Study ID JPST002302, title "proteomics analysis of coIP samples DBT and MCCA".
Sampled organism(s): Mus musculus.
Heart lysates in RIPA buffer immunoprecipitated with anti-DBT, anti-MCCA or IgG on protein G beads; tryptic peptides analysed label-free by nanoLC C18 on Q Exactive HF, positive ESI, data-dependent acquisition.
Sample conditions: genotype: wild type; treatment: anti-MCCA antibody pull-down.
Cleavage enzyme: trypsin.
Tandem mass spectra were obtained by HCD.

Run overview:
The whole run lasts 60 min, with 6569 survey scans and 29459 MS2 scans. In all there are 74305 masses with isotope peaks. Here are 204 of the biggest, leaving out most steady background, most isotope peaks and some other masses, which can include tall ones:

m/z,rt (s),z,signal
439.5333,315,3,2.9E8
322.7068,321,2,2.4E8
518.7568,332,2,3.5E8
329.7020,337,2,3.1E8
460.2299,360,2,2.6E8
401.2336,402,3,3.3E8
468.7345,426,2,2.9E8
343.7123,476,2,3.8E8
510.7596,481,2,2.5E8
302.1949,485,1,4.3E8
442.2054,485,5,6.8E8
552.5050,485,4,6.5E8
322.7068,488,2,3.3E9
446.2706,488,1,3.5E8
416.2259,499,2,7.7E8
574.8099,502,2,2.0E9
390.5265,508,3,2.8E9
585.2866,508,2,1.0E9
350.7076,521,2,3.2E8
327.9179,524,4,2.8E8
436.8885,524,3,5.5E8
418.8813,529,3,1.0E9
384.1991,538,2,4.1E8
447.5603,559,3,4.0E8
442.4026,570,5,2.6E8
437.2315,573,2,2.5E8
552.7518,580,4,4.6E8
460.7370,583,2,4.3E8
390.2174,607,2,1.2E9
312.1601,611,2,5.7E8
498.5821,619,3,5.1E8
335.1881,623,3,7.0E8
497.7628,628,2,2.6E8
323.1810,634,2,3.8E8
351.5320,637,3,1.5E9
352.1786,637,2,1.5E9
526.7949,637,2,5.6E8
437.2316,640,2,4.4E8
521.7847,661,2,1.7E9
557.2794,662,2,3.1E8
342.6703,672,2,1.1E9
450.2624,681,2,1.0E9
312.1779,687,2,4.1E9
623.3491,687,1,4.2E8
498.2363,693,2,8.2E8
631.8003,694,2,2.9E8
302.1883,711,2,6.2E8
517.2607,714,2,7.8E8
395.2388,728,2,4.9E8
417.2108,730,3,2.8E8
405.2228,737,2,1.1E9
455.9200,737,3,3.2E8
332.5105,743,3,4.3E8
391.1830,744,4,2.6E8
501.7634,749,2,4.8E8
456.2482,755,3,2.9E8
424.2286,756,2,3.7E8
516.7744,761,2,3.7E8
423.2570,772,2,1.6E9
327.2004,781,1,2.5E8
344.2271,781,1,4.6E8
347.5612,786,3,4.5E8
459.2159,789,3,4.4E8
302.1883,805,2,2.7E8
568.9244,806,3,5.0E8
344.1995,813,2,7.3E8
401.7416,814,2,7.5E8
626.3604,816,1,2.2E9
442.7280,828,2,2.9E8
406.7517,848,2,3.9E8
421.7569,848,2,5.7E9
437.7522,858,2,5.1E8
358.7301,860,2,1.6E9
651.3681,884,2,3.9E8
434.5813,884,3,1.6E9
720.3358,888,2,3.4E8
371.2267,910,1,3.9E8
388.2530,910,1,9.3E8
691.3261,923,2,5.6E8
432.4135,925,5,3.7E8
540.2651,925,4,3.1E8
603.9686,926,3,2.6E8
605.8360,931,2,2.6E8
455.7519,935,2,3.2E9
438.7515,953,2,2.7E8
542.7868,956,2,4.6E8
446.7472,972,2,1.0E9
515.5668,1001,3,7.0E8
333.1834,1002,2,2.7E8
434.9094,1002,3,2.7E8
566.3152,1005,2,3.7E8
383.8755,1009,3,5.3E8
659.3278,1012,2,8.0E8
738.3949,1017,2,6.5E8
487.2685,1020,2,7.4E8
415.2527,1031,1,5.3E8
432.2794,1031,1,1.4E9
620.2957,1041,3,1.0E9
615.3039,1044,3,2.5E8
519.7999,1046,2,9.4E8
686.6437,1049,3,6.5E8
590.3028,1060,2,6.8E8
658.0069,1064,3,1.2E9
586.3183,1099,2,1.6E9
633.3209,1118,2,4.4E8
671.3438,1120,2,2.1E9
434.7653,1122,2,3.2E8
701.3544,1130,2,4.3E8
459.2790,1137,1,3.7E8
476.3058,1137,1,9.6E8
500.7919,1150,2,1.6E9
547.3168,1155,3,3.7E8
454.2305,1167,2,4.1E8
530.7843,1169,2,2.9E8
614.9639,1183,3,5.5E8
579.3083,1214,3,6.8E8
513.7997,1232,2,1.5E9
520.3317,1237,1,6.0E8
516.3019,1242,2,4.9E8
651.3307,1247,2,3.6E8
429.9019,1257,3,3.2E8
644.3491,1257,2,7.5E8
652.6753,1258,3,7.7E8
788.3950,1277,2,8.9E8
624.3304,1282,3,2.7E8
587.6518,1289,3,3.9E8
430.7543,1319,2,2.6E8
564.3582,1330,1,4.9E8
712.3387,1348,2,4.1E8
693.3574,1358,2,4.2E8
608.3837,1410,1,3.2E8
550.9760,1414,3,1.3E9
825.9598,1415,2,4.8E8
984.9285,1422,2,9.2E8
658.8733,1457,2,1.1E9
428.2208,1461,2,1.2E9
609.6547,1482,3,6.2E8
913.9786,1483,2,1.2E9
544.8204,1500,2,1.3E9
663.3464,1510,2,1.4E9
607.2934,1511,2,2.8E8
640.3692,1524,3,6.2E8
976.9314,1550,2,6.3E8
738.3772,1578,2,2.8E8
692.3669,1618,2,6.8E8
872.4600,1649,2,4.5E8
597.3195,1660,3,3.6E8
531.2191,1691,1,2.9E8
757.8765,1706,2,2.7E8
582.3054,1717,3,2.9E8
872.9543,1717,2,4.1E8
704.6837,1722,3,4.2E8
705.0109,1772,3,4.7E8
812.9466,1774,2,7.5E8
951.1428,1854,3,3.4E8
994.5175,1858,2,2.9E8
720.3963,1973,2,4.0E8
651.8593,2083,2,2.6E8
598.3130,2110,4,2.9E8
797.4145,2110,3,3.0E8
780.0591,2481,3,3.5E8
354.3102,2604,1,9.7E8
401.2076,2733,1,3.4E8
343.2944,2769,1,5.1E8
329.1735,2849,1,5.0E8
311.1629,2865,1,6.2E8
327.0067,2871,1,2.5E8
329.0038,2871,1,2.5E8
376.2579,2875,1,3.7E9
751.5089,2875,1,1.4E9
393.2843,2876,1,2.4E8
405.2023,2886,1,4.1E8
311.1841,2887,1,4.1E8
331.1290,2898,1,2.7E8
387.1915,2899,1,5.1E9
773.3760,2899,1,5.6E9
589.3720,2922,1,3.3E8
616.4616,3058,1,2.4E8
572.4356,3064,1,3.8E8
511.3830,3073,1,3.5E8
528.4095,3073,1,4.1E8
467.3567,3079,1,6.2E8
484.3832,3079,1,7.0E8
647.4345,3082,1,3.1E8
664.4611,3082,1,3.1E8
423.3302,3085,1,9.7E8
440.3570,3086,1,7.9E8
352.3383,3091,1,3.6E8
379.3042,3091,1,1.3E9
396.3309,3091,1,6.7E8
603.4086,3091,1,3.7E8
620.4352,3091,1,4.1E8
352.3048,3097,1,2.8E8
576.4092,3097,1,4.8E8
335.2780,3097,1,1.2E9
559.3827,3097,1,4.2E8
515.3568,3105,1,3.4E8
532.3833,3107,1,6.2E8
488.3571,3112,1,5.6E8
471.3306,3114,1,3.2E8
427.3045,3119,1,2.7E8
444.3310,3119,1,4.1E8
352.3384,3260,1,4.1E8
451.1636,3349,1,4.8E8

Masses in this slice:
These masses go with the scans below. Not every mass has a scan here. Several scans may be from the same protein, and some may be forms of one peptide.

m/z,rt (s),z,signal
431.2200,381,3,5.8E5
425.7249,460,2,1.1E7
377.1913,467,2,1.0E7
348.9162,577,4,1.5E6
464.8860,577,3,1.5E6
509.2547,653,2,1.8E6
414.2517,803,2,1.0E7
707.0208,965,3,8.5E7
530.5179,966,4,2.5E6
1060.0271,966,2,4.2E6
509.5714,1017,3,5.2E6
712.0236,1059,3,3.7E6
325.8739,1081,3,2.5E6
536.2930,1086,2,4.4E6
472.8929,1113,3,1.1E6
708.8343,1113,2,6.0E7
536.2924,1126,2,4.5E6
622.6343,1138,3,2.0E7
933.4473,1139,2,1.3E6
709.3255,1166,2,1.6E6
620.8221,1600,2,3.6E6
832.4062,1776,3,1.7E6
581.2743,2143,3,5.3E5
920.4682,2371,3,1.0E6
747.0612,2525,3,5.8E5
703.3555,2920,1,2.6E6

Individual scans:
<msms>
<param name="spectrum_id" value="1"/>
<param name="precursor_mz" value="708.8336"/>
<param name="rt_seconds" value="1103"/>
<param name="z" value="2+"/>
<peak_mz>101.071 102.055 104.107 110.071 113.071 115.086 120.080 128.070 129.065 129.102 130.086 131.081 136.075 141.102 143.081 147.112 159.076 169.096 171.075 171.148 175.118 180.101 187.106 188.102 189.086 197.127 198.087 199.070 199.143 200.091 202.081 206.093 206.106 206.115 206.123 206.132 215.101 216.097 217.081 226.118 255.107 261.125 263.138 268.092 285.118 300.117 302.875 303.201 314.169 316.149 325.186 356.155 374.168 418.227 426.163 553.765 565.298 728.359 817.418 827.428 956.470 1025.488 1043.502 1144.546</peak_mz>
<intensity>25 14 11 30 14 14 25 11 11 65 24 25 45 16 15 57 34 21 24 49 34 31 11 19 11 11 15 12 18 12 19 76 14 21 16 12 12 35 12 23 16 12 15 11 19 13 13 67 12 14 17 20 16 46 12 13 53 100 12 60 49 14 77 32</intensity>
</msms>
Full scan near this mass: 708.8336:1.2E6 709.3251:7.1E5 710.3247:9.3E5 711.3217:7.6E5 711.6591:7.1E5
Ranking:
1) ASNTSEVYFDGVK	very high
Peak labels: 102.055 immonium E, 120.080 immonium F, 129.102 y_1-H2O, 130.086 y_1-NH3, 131.081 a_2, 136.075 immonium Y, 147.112 y_1, 159.076 b_2, 171.075 internal-TS-H2O, 188.102 internal-NT-CO, 189.086 internal-TS, 198.087 internal-NT-H2O, 199.070 internal-SE-H2O, 202.081 internal-SN, 216.097 internal-NT, 217.081 internal-SE, 255.107 b_3-H2O, 263.138 internal-VY, 303.201 y_3, 316.149 internal-SEV, 356.155 b_4-H2O, 374.168 b_4, 418.227 y_4, 426.163 internal-YFD, 565.298 y_5, 728.359 y_6, 827.428 y_7, 956.470 y_8, 1025.488 y_9-H2O, 1043.502 y_9, 1144.546 y_10

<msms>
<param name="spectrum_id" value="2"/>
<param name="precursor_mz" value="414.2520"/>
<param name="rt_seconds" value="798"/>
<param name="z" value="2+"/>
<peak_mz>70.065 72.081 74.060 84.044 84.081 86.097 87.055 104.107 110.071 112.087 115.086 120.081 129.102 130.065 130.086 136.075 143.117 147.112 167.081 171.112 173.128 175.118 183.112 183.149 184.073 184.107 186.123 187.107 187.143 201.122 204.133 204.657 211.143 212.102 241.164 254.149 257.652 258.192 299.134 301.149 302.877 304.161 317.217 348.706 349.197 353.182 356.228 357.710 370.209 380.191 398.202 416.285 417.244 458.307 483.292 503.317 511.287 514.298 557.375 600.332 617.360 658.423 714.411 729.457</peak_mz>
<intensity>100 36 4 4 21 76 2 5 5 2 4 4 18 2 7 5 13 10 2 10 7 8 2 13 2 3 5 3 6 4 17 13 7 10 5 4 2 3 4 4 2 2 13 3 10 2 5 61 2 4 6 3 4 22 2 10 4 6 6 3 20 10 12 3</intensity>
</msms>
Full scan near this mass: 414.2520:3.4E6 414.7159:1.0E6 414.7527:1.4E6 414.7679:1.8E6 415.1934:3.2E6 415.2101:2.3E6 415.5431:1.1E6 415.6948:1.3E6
Ranking:
1) LPNSVLGK	very high
Peak labels: 70.065 immonium P, 72.081 immonium V, 84.081 immonium K-NH3, 86.097 immonium L/I, 87.055 immonium N, 129.102 y_1-H2O, 130.086 y_1-NH3, 143.117 internal-LG-CO, 147.112 y_1, 171.112 internal-LG, 183.149 a_2, 184.107 internal-PN-CO, 186.123 y_2-H2O, 187.107 y_2-NH3, 204.133 y_2, 211.143 b_2, 212.102 internal-PN, 299.134 internal-PNS, 301.149 internal-NSV, 317.217 y_3, 348.706 y_7-H2O++, 349.197 y_7-NH3++, 357.710 y_7++, 398.202 internal-PNSV, 416.285 y_4, 483.292 a_5, 503.317 y_5, 511.287 b_5, 600.332 y_6-NH3, 617.360 y_6, 714.411 y_7

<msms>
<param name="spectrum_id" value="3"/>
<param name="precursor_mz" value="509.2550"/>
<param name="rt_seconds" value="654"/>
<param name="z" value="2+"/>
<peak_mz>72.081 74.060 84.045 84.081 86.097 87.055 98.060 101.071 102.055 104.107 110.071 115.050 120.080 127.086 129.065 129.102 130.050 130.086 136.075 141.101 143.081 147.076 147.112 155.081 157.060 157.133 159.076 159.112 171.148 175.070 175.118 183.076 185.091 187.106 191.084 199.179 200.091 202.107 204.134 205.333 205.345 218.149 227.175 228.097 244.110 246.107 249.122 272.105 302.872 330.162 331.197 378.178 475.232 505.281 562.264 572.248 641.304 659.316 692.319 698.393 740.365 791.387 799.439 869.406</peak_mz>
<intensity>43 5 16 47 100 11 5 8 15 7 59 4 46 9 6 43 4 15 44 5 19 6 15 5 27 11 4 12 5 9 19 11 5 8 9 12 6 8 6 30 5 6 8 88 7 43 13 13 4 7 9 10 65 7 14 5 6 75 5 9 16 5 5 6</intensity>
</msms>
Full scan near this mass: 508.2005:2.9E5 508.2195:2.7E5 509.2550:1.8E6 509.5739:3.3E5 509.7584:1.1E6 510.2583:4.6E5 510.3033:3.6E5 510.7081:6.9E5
Ranking:
1) SSAIPSPC[Propionamide]GK	high
Peak labels: 84.081 immonium K-NH3, 86.097 immonium L/I, 129.102 y_1-H2O, 130.086 y_1-NH3, 147.076 a_2, 147.112 y_1, 157.060 b_2-H2O, 159.076 internal-SA, 175.070 b_2, 185.091 internal-PS, 187.106 y_2-NH3, 204.134 y_2, 228.097 b_3-H2O, 244.110 internal-PC[Propionamide]-CO, 246.107 b_3, 272.105 internal-PC[Propionamide], 330.162 y_6++, 378.178 y_3, 475.232 y_4, 562.264 y_5, 641.304 y_6-H2O, 659.316 y_6

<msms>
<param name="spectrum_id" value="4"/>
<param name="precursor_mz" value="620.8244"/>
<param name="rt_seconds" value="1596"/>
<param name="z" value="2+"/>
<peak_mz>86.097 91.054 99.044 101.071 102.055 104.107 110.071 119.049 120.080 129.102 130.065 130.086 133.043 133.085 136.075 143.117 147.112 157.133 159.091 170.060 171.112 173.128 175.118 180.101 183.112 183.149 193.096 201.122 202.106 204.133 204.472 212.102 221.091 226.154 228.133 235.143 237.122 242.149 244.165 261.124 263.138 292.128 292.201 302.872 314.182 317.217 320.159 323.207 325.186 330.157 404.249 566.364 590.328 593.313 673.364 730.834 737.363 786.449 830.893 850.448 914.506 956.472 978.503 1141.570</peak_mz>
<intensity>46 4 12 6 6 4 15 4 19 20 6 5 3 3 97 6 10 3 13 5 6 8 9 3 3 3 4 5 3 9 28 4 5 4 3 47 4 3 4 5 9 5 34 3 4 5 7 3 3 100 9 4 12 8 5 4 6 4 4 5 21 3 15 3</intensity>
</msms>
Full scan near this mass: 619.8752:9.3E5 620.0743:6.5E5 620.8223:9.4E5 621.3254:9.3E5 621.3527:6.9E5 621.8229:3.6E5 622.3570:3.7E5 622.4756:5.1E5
Ranking:
1) VYGALM[Oxidation]WSLGK	very high
Peak labels: 86.097 immonium L/I, 129.102 y_1-H2O, 130.086 y_1-NH3, 136.075 immonium Y, 143.117 internal-LG-CO, 147.112 y_1, 159.091 immonium W, 171.112 internal-LG, 173.128 internal-SL-CO, 183.112 internal-SL-H2O, 193.096 internal-YG-CO, 201.122 internal-SL, 204.133 y_2, 221.091 internal-YG, 235.143 a_2, 242.149 internal-GAL, 261.124 internal-LM[Oxidation], 263.138 b_2, 292.128 internal-YGA, 317.217 y_3, 320.159 b_3, 404.249 y_4, 590.328 y_5, 673.364 y_6-CH4SO, 737.363 y_6, 786.449 y_7-CH4SO, 850.448 y_7, 914.506 y_9-CH4SO, 978.503 y_9, 1141.570 y_10

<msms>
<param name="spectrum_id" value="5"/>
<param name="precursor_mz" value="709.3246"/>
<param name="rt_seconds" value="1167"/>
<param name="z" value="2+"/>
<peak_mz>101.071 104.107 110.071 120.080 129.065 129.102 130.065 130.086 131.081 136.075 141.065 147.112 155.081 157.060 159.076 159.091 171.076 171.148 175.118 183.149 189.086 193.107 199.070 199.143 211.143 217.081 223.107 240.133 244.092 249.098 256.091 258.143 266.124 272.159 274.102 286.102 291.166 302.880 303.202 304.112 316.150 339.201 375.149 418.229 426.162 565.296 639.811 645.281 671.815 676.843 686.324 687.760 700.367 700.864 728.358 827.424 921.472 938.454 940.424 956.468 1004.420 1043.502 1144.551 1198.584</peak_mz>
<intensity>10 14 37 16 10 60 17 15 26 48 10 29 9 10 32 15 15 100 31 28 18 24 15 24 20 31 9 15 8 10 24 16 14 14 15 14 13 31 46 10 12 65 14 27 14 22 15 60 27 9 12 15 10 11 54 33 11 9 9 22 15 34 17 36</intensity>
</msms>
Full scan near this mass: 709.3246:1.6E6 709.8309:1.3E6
Against scan 1, the neutral mass is about 0.98 Da heavier. Recurring here: scan 1's y_3, y_4, y_5, y_6, y_7, y_8, y_9 and y_10. Moved by the same mass: scan 1's b_4 to 375.149.
Ranking:
1) ASN[Deamidated]TSEVYFDGVK	very high
Peak labels: 120.080 immonium F, 129.102 y_1-H2O, 130.086 y_1-NH3, 131.081 a_2, 136.075 immonium Y, 141.065 b_2-H2O, 147.112 y_1, 159.076 b_2, 256.091 b_3-H2O, 274.102 b_3, 286.102 internal-SN[Deamidated]T-H2O, 303.202 y_3, 304.112 internal-SN[Deamidated]T, 316.150 internal-SEV, 375.149 b_4, 418.229 y_4, 426.162 internal-YFD, 565.296 y_5, 728.358 y_6, 827.424 y_7, 938.454 y_8-H2O, 956.468 y_8, 1043.502 y_9, 1144.551 y_10

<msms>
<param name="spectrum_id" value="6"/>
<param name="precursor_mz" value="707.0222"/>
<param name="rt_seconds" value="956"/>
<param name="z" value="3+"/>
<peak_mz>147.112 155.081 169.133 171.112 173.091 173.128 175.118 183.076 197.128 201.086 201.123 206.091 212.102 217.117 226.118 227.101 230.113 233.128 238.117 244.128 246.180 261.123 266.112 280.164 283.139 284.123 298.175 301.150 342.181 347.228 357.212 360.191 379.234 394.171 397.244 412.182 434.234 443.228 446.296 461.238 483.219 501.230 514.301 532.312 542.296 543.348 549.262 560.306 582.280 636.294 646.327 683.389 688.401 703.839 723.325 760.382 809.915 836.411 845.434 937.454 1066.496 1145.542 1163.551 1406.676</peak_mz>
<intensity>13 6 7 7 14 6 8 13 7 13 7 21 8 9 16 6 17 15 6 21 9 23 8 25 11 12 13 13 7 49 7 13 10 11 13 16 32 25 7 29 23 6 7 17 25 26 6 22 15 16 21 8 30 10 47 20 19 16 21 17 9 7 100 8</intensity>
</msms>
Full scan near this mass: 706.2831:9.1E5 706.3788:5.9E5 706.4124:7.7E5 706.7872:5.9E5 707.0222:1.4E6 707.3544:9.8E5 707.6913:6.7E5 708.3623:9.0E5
Ranking:
1) EATQAVLDKPETLSSDASTR	very high
Peak labels: 171.112 internal-AV, 173.091 a_2, 173.128 internal-LS-CO, 175.118 y_1, 183.076 b_2-H2O, 201.086 b_2, 201.123 internal-LS, 212.102 internal-TQ-H2O, 227.101 internal-PE, 230.113 internal-TQ, 244.128 internal-DK, 283.139 internal-ATQ-H2O, 284.123 b_3-H2O, 301.150 internal-ATQ, 357.212 internal-LDK, 412.182 b_4-H2O, 434.234 y_4, 483.219 b_5-H2O, 501.230 b_5, 549.262 y_5, 582.280 y_11++, 636.294 y_6, 646.327 y_12++, 703.839 y_13++, 723.325 y_7, 760.382 y_14++, 809.915 y_15++, 836.411 y_8, 845.434 y_16++, 937.454 y_9, 1066.496 y_10, 1145.542 y_11-H2O, 1163.551 y_11, 1406.676 y_13

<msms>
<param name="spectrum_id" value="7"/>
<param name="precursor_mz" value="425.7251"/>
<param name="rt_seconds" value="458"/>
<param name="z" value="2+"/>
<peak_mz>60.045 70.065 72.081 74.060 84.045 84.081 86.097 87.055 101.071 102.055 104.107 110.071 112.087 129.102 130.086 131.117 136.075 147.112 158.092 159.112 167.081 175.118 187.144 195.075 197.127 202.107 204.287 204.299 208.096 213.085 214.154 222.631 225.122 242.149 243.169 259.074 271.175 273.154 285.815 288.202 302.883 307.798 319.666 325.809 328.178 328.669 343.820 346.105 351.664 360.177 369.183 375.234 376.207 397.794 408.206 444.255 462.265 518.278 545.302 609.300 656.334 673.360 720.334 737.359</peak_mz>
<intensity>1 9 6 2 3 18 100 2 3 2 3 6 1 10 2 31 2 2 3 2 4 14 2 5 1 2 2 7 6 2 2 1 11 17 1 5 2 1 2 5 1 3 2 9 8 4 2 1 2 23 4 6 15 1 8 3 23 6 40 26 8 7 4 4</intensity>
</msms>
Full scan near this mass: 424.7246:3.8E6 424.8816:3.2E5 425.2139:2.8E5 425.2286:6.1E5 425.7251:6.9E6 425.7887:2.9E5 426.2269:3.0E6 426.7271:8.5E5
Ranking:
1) LQM[Oxidation]SSLR	very high
Peak labels: 60.045 immonium S, 84.045 immonium Q-NH3, 86.097 immonium L/I, 101.071 immonium Q, 112.087 immonium R-NH3, 158.092 y_1-NH3, 175.118 y_1, 214.154 a_2, 222.631 y_4-H2O++, 225.122 b_2-NH3, 242.149 b_2, 271.175 y_2-NH3, 288.202 y_2, 360.177 y_6-H2O++, 369.183 y_6++, 375.234 y_3, 444.255 y_4-H2O, 462.265 y_4, 545.302 y_5-CH4SO, 609.300 y_5, 673.360 y_6-CH4SO, 720.334 y_6-NH3, 737.359 y_6

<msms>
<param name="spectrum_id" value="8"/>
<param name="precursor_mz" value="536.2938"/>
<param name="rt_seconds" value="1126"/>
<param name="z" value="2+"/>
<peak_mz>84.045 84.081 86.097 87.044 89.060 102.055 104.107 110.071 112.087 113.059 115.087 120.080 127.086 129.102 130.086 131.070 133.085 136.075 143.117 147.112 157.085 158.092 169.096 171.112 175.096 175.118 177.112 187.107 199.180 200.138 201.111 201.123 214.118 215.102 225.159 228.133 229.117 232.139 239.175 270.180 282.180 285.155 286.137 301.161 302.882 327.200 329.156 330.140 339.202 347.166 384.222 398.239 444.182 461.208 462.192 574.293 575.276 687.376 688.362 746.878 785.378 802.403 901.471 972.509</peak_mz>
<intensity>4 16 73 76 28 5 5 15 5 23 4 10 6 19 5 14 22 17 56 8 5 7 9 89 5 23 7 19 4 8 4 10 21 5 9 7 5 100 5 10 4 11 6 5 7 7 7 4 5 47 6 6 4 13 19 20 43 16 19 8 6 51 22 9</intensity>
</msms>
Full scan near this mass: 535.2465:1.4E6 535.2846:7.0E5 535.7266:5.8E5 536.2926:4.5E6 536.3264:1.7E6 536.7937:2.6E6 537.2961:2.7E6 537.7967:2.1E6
Ranking:
1) VAVNILN[Deamidated]N[Deamidated]GR	high
Peak labels: 86.097 immonium L/I, 112.087 immonium R-NH3, 143.117 a_2, 158.092 y_1-NH3, 171.112 b_2, 175.118 y_1, 200.138 internal-NI-CO, 201.123 internal-LN[Deamidated]-CO, 214.118 internal-VN, 228.133 internal-NI, 229.117 internal-LN[Deamidated], 232.139 y_2, 270.180 b_3, 285.155 internal-AVN, 327.200 internal-VNI, 329.156 y_3-H2O, 330.140 y_3-NH3, 347.166 y_3, 384.222 b_4, 398.239 internal-AVNI, 444.182 y_4-H2O, 462.192 y_4, 575.276 y_5, 688.362 y_6, 785.378 y_7-NH3, 802.403 y_7, 901.471 y_8, 972.509 y_9

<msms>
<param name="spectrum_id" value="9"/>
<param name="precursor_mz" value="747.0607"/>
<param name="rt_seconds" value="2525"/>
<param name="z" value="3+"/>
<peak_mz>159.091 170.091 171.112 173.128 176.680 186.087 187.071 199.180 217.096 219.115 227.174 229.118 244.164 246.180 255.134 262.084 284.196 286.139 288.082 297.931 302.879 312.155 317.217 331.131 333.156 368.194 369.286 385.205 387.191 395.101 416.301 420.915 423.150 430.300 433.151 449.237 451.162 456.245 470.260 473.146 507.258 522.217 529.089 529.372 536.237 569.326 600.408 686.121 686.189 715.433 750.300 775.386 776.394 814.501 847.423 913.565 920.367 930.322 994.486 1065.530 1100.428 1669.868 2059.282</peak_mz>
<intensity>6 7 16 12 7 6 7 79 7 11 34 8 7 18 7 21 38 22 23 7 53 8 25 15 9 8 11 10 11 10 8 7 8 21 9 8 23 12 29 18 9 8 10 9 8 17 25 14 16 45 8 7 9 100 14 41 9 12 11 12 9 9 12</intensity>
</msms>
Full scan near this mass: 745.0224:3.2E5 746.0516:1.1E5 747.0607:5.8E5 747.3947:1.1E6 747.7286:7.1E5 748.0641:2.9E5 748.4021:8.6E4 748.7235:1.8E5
Ranking:
1) IIGIN[Deamidated]GDYFANM[Oxidation]VVDAVLAVK	high
Peak labels: 171.112 internal-IG, 186.087 internal-AN, 187.071 internal-DA, 199.180 a_2, 227.174 b_2, 229.118 internal-IN[Deamidated], 246.180 y_2, 262.084 internal-NM[Oxidation], 284.196 b_3, 286.139 internal-GIN[Deamidated], 288.082 internal-N[Deamidated]GD, 317.217 y_3, 333.156 internal-FAN, 385.205 internal-VVDA, 430.300 y_4, 529.372 y_5, 569.326 b_6, 600.408 y_6, 715.433 y_7, 814.501 y_8, 847.423 b_8, 913.565 y_9, 994.486 b_9, 1065.530 b_10

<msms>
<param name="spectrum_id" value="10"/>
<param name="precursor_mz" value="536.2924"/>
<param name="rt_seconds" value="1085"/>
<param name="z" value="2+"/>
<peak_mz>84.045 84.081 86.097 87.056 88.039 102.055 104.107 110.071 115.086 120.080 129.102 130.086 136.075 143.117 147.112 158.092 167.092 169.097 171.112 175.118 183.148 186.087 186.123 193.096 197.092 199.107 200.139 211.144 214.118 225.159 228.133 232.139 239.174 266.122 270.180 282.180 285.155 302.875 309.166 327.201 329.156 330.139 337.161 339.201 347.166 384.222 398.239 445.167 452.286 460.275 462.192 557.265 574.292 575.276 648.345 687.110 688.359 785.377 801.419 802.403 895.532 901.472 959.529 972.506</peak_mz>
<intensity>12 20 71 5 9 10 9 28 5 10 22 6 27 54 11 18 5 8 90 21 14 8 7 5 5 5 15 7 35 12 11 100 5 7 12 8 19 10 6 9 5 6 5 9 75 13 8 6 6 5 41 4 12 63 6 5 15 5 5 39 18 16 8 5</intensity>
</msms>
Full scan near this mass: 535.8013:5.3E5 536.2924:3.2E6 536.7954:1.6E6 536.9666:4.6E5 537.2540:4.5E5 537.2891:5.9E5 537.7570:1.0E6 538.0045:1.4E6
Same precursor as scan 8. Shared peaks include scan 8's y_2, y_3, y_4, y_5, y_6, y_7, y_8 and y_9.
Ranking:
1) VAVNILN[Deamidated]N[Deamidated]GR	very high
Peak labels: 86.097 immonium L/I, 87.056 immonium N, 143.117 a_2, 158.092 y_1-NH3, 171.112 b_2, 175.118 y_1, 186.123 internal-VN-CO, 200.139 internal-NI-CO, 214.118 internal-VN, 228.133 internal-NI, 232.139 y_2, 270.180 b_3, 285.155 internal-AVN, 327.201 internal-VNI, 329.156 y_3-H2O, 330.139 y_3-NH3, 347.166 y_3, 384.222 b_4, 398.239 internal-AVNI, 445.167 y_4-NH3, 462.192 y_4, 575.276 y_5, 688.359 y_6, 785.377 y_7-NH3, 802.403 y_7, 901.472 y_8, 972.506 y_9

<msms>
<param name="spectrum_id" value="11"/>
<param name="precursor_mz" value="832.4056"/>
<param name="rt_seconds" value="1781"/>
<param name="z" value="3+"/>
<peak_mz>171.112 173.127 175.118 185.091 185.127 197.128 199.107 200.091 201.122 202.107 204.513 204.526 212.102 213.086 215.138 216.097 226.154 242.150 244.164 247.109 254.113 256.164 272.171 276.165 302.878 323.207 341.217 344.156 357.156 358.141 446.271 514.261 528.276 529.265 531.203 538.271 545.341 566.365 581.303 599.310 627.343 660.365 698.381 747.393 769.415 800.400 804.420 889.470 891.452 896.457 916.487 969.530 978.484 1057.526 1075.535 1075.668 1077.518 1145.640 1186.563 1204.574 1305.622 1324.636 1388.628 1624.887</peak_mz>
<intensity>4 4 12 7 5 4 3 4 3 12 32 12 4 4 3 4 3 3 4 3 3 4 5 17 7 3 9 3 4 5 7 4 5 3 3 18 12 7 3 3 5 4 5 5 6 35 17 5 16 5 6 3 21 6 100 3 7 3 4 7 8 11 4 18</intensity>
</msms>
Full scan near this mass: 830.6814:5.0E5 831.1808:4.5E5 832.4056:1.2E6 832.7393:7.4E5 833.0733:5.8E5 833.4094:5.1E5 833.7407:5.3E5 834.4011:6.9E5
Ranking:
1) VASGQALAAFC[Carbamidomethyl]LTEPSSGSDVASIR picked at isotope +1	moderate
Peak labels: 171.112 b_2, 173.127 internal-SI-CO, 175.118 y_1, 185.091 internal-PS, 185.127 internal-AL, 197.128 internal-LT-H2O, 201.122 internal-SI, 215.138 internal-LT, 216.097 internal-ASG, 256.164 internal-ALA, 344.156 internal-ASGQ, 446.271 y_4, 514.261 b_6, 529.265 y_11-H2O++, 531.203 internal-PSSGSD, 538.271 y_11++, 545.341 y_5, 627.343 b_7, 660.365 y_6, 698.381 b_8, 747.393 y_7, 769.415 b_9, 804.420 y_8, 891.452 y_9, 916.487 b_10, 978.484 y_10, 1057.526 y_11-H2O, 1075.535 y_11, 1186.563 y_12-H2O, 1204.574 y_12, 1305.622 y_13

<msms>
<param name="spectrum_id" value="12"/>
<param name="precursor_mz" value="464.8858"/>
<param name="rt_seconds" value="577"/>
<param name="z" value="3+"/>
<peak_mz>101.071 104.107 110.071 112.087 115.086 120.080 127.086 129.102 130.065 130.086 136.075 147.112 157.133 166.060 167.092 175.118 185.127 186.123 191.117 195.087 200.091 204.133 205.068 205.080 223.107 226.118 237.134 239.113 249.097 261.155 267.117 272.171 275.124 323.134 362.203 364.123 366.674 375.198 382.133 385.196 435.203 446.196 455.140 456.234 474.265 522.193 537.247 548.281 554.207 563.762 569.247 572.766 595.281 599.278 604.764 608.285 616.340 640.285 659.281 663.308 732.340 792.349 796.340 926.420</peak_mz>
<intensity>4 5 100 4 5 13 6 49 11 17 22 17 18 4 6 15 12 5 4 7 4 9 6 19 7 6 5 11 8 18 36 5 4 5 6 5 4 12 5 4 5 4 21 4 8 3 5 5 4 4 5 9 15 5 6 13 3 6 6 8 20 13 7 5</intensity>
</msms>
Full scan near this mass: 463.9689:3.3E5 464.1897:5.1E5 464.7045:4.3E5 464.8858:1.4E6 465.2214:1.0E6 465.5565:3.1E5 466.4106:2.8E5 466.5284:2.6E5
Ranking:
1) IAAFGHHSYSM[Oxidation]R	very high
Peak labels: 110.071 immonium H, 112.087 immonium R-NH3, 120.080 immonium F, 136.075 immonium Y, 157.133 a_2, 175.118 y_1, 185.127 b_2, 537.247 y_9-CH4SO++, 569.247 y_9++, 572.766 y_10-CH4SO++, 595.281 y_5-CH4SO, 604.764 y_10++, 608.285 y_11-CH4SO++, 640.285 y_11++, 659.281 y_5, 732.340 y_6-CH4SO, 796.340 y_6, 926.420 y_8-CH4SO

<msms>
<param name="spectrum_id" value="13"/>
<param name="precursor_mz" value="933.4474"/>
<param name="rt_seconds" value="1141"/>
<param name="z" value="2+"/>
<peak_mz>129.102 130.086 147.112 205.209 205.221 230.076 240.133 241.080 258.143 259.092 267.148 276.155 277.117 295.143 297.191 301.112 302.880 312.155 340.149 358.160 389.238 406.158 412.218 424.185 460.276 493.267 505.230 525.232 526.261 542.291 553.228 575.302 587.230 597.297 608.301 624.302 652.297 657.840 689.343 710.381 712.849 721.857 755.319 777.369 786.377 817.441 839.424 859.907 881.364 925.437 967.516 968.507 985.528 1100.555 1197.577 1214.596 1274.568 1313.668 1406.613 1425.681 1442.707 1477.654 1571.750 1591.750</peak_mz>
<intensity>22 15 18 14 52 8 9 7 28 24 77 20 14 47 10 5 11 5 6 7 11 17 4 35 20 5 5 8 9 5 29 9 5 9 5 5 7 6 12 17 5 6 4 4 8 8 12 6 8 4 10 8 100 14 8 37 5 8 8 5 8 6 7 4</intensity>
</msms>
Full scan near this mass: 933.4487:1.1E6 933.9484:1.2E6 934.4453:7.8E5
Ranking:
1) FFEEVNDPAKNDALEK	very high
Peak labels: 129.102 y_1-H2O, 130.086 y_1-NH3, 147.112 y_1, 230.076 internal-ND, 241.080 internal-EE-H2O, 258.143 y_2-H2O, 259.092 internal-EE, 267.148 a_2, 276.155 y_2, 277.117 internal-FE, 295.143 b_2, 297.191 internal-PAK, 301.112 internal-NDA, 340.149 internal-EEV-H2O, 358.160 internal-EEV, 389.238 y_3, 406.158 internal-FEE, 412.218 internal-DPAK, 424.185 b_3, 460.276 y_4, 493.267 y_9++, 505.230 internal-FEEV, 525.232 a_4, 526.261 internal-PAKND, 553.228 b_4, 575.302 y_5, 597.297 internal-PAKNDA, 624.302 a_5, 652.297 b_5, 689.343 y_6, 712.849 y_13-H2O++, 721.857 y_13++, 777.369 y_14-H2O++, 786.377 y_14++, 817.441 y_7, 859.907 y_15++, 881.364 b_7, 967.516 y_9-H2O, 968.507 y_9-NH3, 985.528 y_9, 1100.555 y_10, 1197.577 y_11-NH3, 1214.596 y_11, 1274.568 b_11-NH3, 1313.668 y_12, 1406.613 b_12, 1425.681 y_13-NH3, 1442.707 y_13, 1477.654 b_13, 1571.750 y_14

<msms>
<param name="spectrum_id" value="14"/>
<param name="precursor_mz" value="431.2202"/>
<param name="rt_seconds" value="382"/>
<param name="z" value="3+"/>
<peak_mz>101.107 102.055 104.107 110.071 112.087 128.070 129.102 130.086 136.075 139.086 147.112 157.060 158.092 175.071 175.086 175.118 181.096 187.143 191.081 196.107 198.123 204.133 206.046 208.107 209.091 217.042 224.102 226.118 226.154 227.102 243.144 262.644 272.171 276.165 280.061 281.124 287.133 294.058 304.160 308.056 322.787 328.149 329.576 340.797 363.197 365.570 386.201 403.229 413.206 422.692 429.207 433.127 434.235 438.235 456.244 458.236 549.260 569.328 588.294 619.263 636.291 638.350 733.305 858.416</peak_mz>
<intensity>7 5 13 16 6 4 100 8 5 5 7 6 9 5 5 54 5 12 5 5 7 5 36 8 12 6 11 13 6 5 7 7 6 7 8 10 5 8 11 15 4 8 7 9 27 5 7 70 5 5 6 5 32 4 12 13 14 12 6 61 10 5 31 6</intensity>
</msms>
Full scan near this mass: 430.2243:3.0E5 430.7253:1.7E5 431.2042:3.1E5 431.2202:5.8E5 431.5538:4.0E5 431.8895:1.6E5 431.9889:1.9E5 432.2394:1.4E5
Against scan 6, the neutral mass is about 827.41 Da lighter. The peaks in common include that scan's y_1, y_4, y_5 and y_6.
Ranking:
1) KPETLSSDASTR	very high
Peak labels: 101.107 a_1, 102.055 immonium E, 112.087 immonium R-NH3, 158.092 y_1-NH3, 175.118 y_1, 226.154 b_2, 276.165 y_2, 328.149 internal-PET, 363.197 y_3, 434.235 y_4, 438.235 b_4-H2O, 456.244 b_4, 549.260 y_5, 569.328 b_5, 619.263 y_6-NH3, 636.291 y_6, 638.350 b_6-H2O, 858.416 b_8

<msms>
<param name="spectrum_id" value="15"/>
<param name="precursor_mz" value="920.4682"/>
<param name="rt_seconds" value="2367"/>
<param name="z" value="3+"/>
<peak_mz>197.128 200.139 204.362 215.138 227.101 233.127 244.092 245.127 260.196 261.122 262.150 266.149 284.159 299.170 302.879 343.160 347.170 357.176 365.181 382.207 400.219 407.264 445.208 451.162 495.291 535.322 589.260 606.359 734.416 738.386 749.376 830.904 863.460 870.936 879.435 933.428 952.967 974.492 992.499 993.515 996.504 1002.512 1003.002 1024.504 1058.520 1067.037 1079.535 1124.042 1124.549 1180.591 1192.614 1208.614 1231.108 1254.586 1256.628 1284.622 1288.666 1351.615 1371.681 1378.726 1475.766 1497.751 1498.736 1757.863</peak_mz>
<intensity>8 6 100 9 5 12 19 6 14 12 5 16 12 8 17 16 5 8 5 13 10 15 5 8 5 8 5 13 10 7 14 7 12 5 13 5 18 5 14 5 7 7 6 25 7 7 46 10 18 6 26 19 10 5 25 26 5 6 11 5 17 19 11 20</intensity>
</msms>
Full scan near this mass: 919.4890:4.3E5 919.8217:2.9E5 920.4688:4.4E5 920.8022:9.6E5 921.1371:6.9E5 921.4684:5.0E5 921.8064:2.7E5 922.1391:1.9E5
Ranking: no peptide assigned

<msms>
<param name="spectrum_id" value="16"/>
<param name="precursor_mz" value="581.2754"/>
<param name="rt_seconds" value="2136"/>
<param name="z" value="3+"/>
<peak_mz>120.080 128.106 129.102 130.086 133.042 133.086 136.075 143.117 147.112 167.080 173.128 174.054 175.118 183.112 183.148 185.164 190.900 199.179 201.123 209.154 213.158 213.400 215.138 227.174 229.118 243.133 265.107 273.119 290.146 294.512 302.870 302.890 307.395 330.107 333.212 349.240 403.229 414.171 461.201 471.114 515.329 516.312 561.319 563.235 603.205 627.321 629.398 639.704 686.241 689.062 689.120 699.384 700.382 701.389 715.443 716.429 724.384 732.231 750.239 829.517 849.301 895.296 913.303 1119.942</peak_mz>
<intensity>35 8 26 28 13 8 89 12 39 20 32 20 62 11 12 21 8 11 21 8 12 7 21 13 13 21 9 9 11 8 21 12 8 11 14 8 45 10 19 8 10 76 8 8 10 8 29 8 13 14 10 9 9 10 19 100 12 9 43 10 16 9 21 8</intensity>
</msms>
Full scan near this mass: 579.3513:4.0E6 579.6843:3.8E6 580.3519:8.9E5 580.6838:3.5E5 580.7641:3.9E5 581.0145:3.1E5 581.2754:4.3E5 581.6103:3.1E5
Ranking:
1) M[Oxidation]PC[Carbamidomethyl]TEDYLSLILN[Deamidated]R	high
Peak labels: 133.042 immonium C(cam), 136.075 immonium Y, 173.128 internal-LS-CO, 175.118 y_1, 183.112 internal-LS-H2O, 199.179 internal-LI-CO, 201.123 internal-LS, 227.174 internal-LI, 229.118 internal-LN[Deamidated], 273.119 y_2-NH3, 290.146 y_2, 403.229 y_3, 516.312 y_4, 603.205 internal-PC[Carbamidomethyl]TED, 629.398 y_5, 686.241 b_6-CH4SO, 716.429 y_6, 732.231 b_6-H2O, 750.239 b_6, 829.517 y_7, 895.296 b_7-H2O, 913.303 b_7

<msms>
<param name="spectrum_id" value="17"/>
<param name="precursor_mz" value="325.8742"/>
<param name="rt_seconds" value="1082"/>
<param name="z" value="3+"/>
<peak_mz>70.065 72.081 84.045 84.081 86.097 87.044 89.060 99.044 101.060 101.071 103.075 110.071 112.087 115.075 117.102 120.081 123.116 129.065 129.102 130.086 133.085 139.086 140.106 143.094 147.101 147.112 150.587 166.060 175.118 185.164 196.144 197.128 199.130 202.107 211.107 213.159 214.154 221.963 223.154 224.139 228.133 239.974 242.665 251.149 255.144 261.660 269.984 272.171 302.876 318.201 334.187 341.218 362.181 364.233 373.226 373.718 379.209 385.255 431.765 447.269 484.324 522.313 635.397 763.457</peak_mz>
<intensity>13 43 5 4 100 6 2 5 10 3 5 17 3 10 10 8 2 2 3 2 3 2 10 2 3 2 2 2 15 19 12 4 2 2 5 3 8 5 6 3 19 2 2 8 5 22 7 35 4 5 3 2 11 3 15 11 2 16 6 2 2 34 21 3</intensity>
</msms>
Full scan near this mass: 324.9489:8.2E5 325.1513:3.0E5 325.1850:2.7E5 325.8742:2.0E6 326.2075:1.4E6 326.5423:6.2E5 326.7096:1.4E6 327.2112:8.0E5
Ranking:
1) LVQIHIPR	very high
Peak labels: 70.065 immonium P, 72.081 immonium V, 84.045 immonium Q-NH3, 86.097 immonium L/I, 101.071 immonium Q, 110.071 immonium H, 112.087 immonium R-NH3, 175.118 y_1, 185.164 a_2, 213.159 b_2, 223.154 internal-IH-CO, 228.133 internal-VQ, 251.149 internal-IH, 255.144 y_2-NH3, 261.660 y_4++, 272.171 y_2, 318.201 y_5++, 341.218 b_3, 364.233 internal-IHI, 373.718 y_6-NH3++, 379.209 internal-QIH, 385.255 y_3, 431.765 y_7++, 522.313 y_4, 635.397 y_5, 763.457 y_6

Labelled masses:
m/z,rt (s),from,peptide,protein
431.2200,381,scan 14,KPETLSSDASTR,Acadvl
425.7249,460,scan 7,LQM[Oxidation]SSLR,Igh
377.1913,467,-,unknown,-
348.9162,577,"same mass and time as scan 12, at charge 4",IAAFGHHSYSM[Oxidation]R,Slc27a1
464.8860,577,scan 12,IAAFGHHSYSM[Oxidation]R,Slc27a1
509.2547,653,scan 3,SSAIPSPC[Propionamide]GK,Acadvl
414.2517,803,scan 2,LPNSVLGK,Ehd4 (or a close relative)
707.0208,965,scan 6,EATQAVLDKPETLSSDASTR,Acadvl
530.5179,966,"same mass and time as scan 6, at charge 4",EATQAVLDKPETLSSDASTR,Acadvl
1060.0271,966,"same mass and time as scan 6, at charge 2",EATQAVLDKPETLSSDASTR,Acadvl
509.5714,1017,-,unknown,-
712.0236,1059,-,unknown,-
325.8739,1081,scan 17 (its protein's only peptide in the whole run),LVQIHIPR,Serpina1b (rests on one peptide)
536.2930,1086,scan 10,VAVNILN[Deamidated]N[Deamidated]GR,Acadvl
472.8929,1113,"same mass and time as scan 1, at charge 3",ASNTSEVYFDGVK,Acadvl
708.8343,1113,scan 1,ASNTSEVYFDGVK,Acadvl
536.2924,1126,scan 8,VAVNILN[Deamidated]N[Deamidated]GR,Acadvl
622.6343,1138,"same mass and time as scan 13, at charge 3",FFEEVNDPAKNDALEK,Acadvl
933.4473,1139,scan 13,FFEEVNDPAKNDALEK,Acadvl
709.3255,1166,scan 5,ASN[Deamidated]TSEVYFDGVK,Acadvl
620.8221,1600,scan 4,VYGALM[Oxidation]WSLGK,Ehd4 (or a close relative)
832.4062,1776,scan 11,VASGQALAAFC[Carbamidomethyl]LTEPSSGSDVASIR picked at isotope +1 (uncertain),"Acadvl, if the peptide is right"
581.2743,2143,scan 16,M[Oxidation]PC[Carbamidomethyl]TEDYLSLILN[Deamidated]R,"ALB of Bos taurus, a contaminant"
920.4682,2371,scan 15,unknown,-
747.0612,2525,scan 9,IIGIN[Deamidated]GDYFANM[Oxidation]VVDAVLAVK,Tcp1
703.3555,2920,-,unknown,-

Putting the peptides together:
- Scans 1, 3, 5, 6, 8, 10, 13 and 14: 6 peptides of Very long-chain specific acyl-CoA dehydrogenase, mitochondrial (Acadvl, P50544). These scans cover residues 44-63, 113-128, 231-240, 305-317 and 333-342 of its 656 residues. Scan 11 may belong here too.
- Scans 2 and 4: 2 peptides of EH domain-containing protein 4 (Ehd4, Q9EQP2). These scans cover residues 235-245 and 479-486 of its 541 residues. Each could also come from a close relative.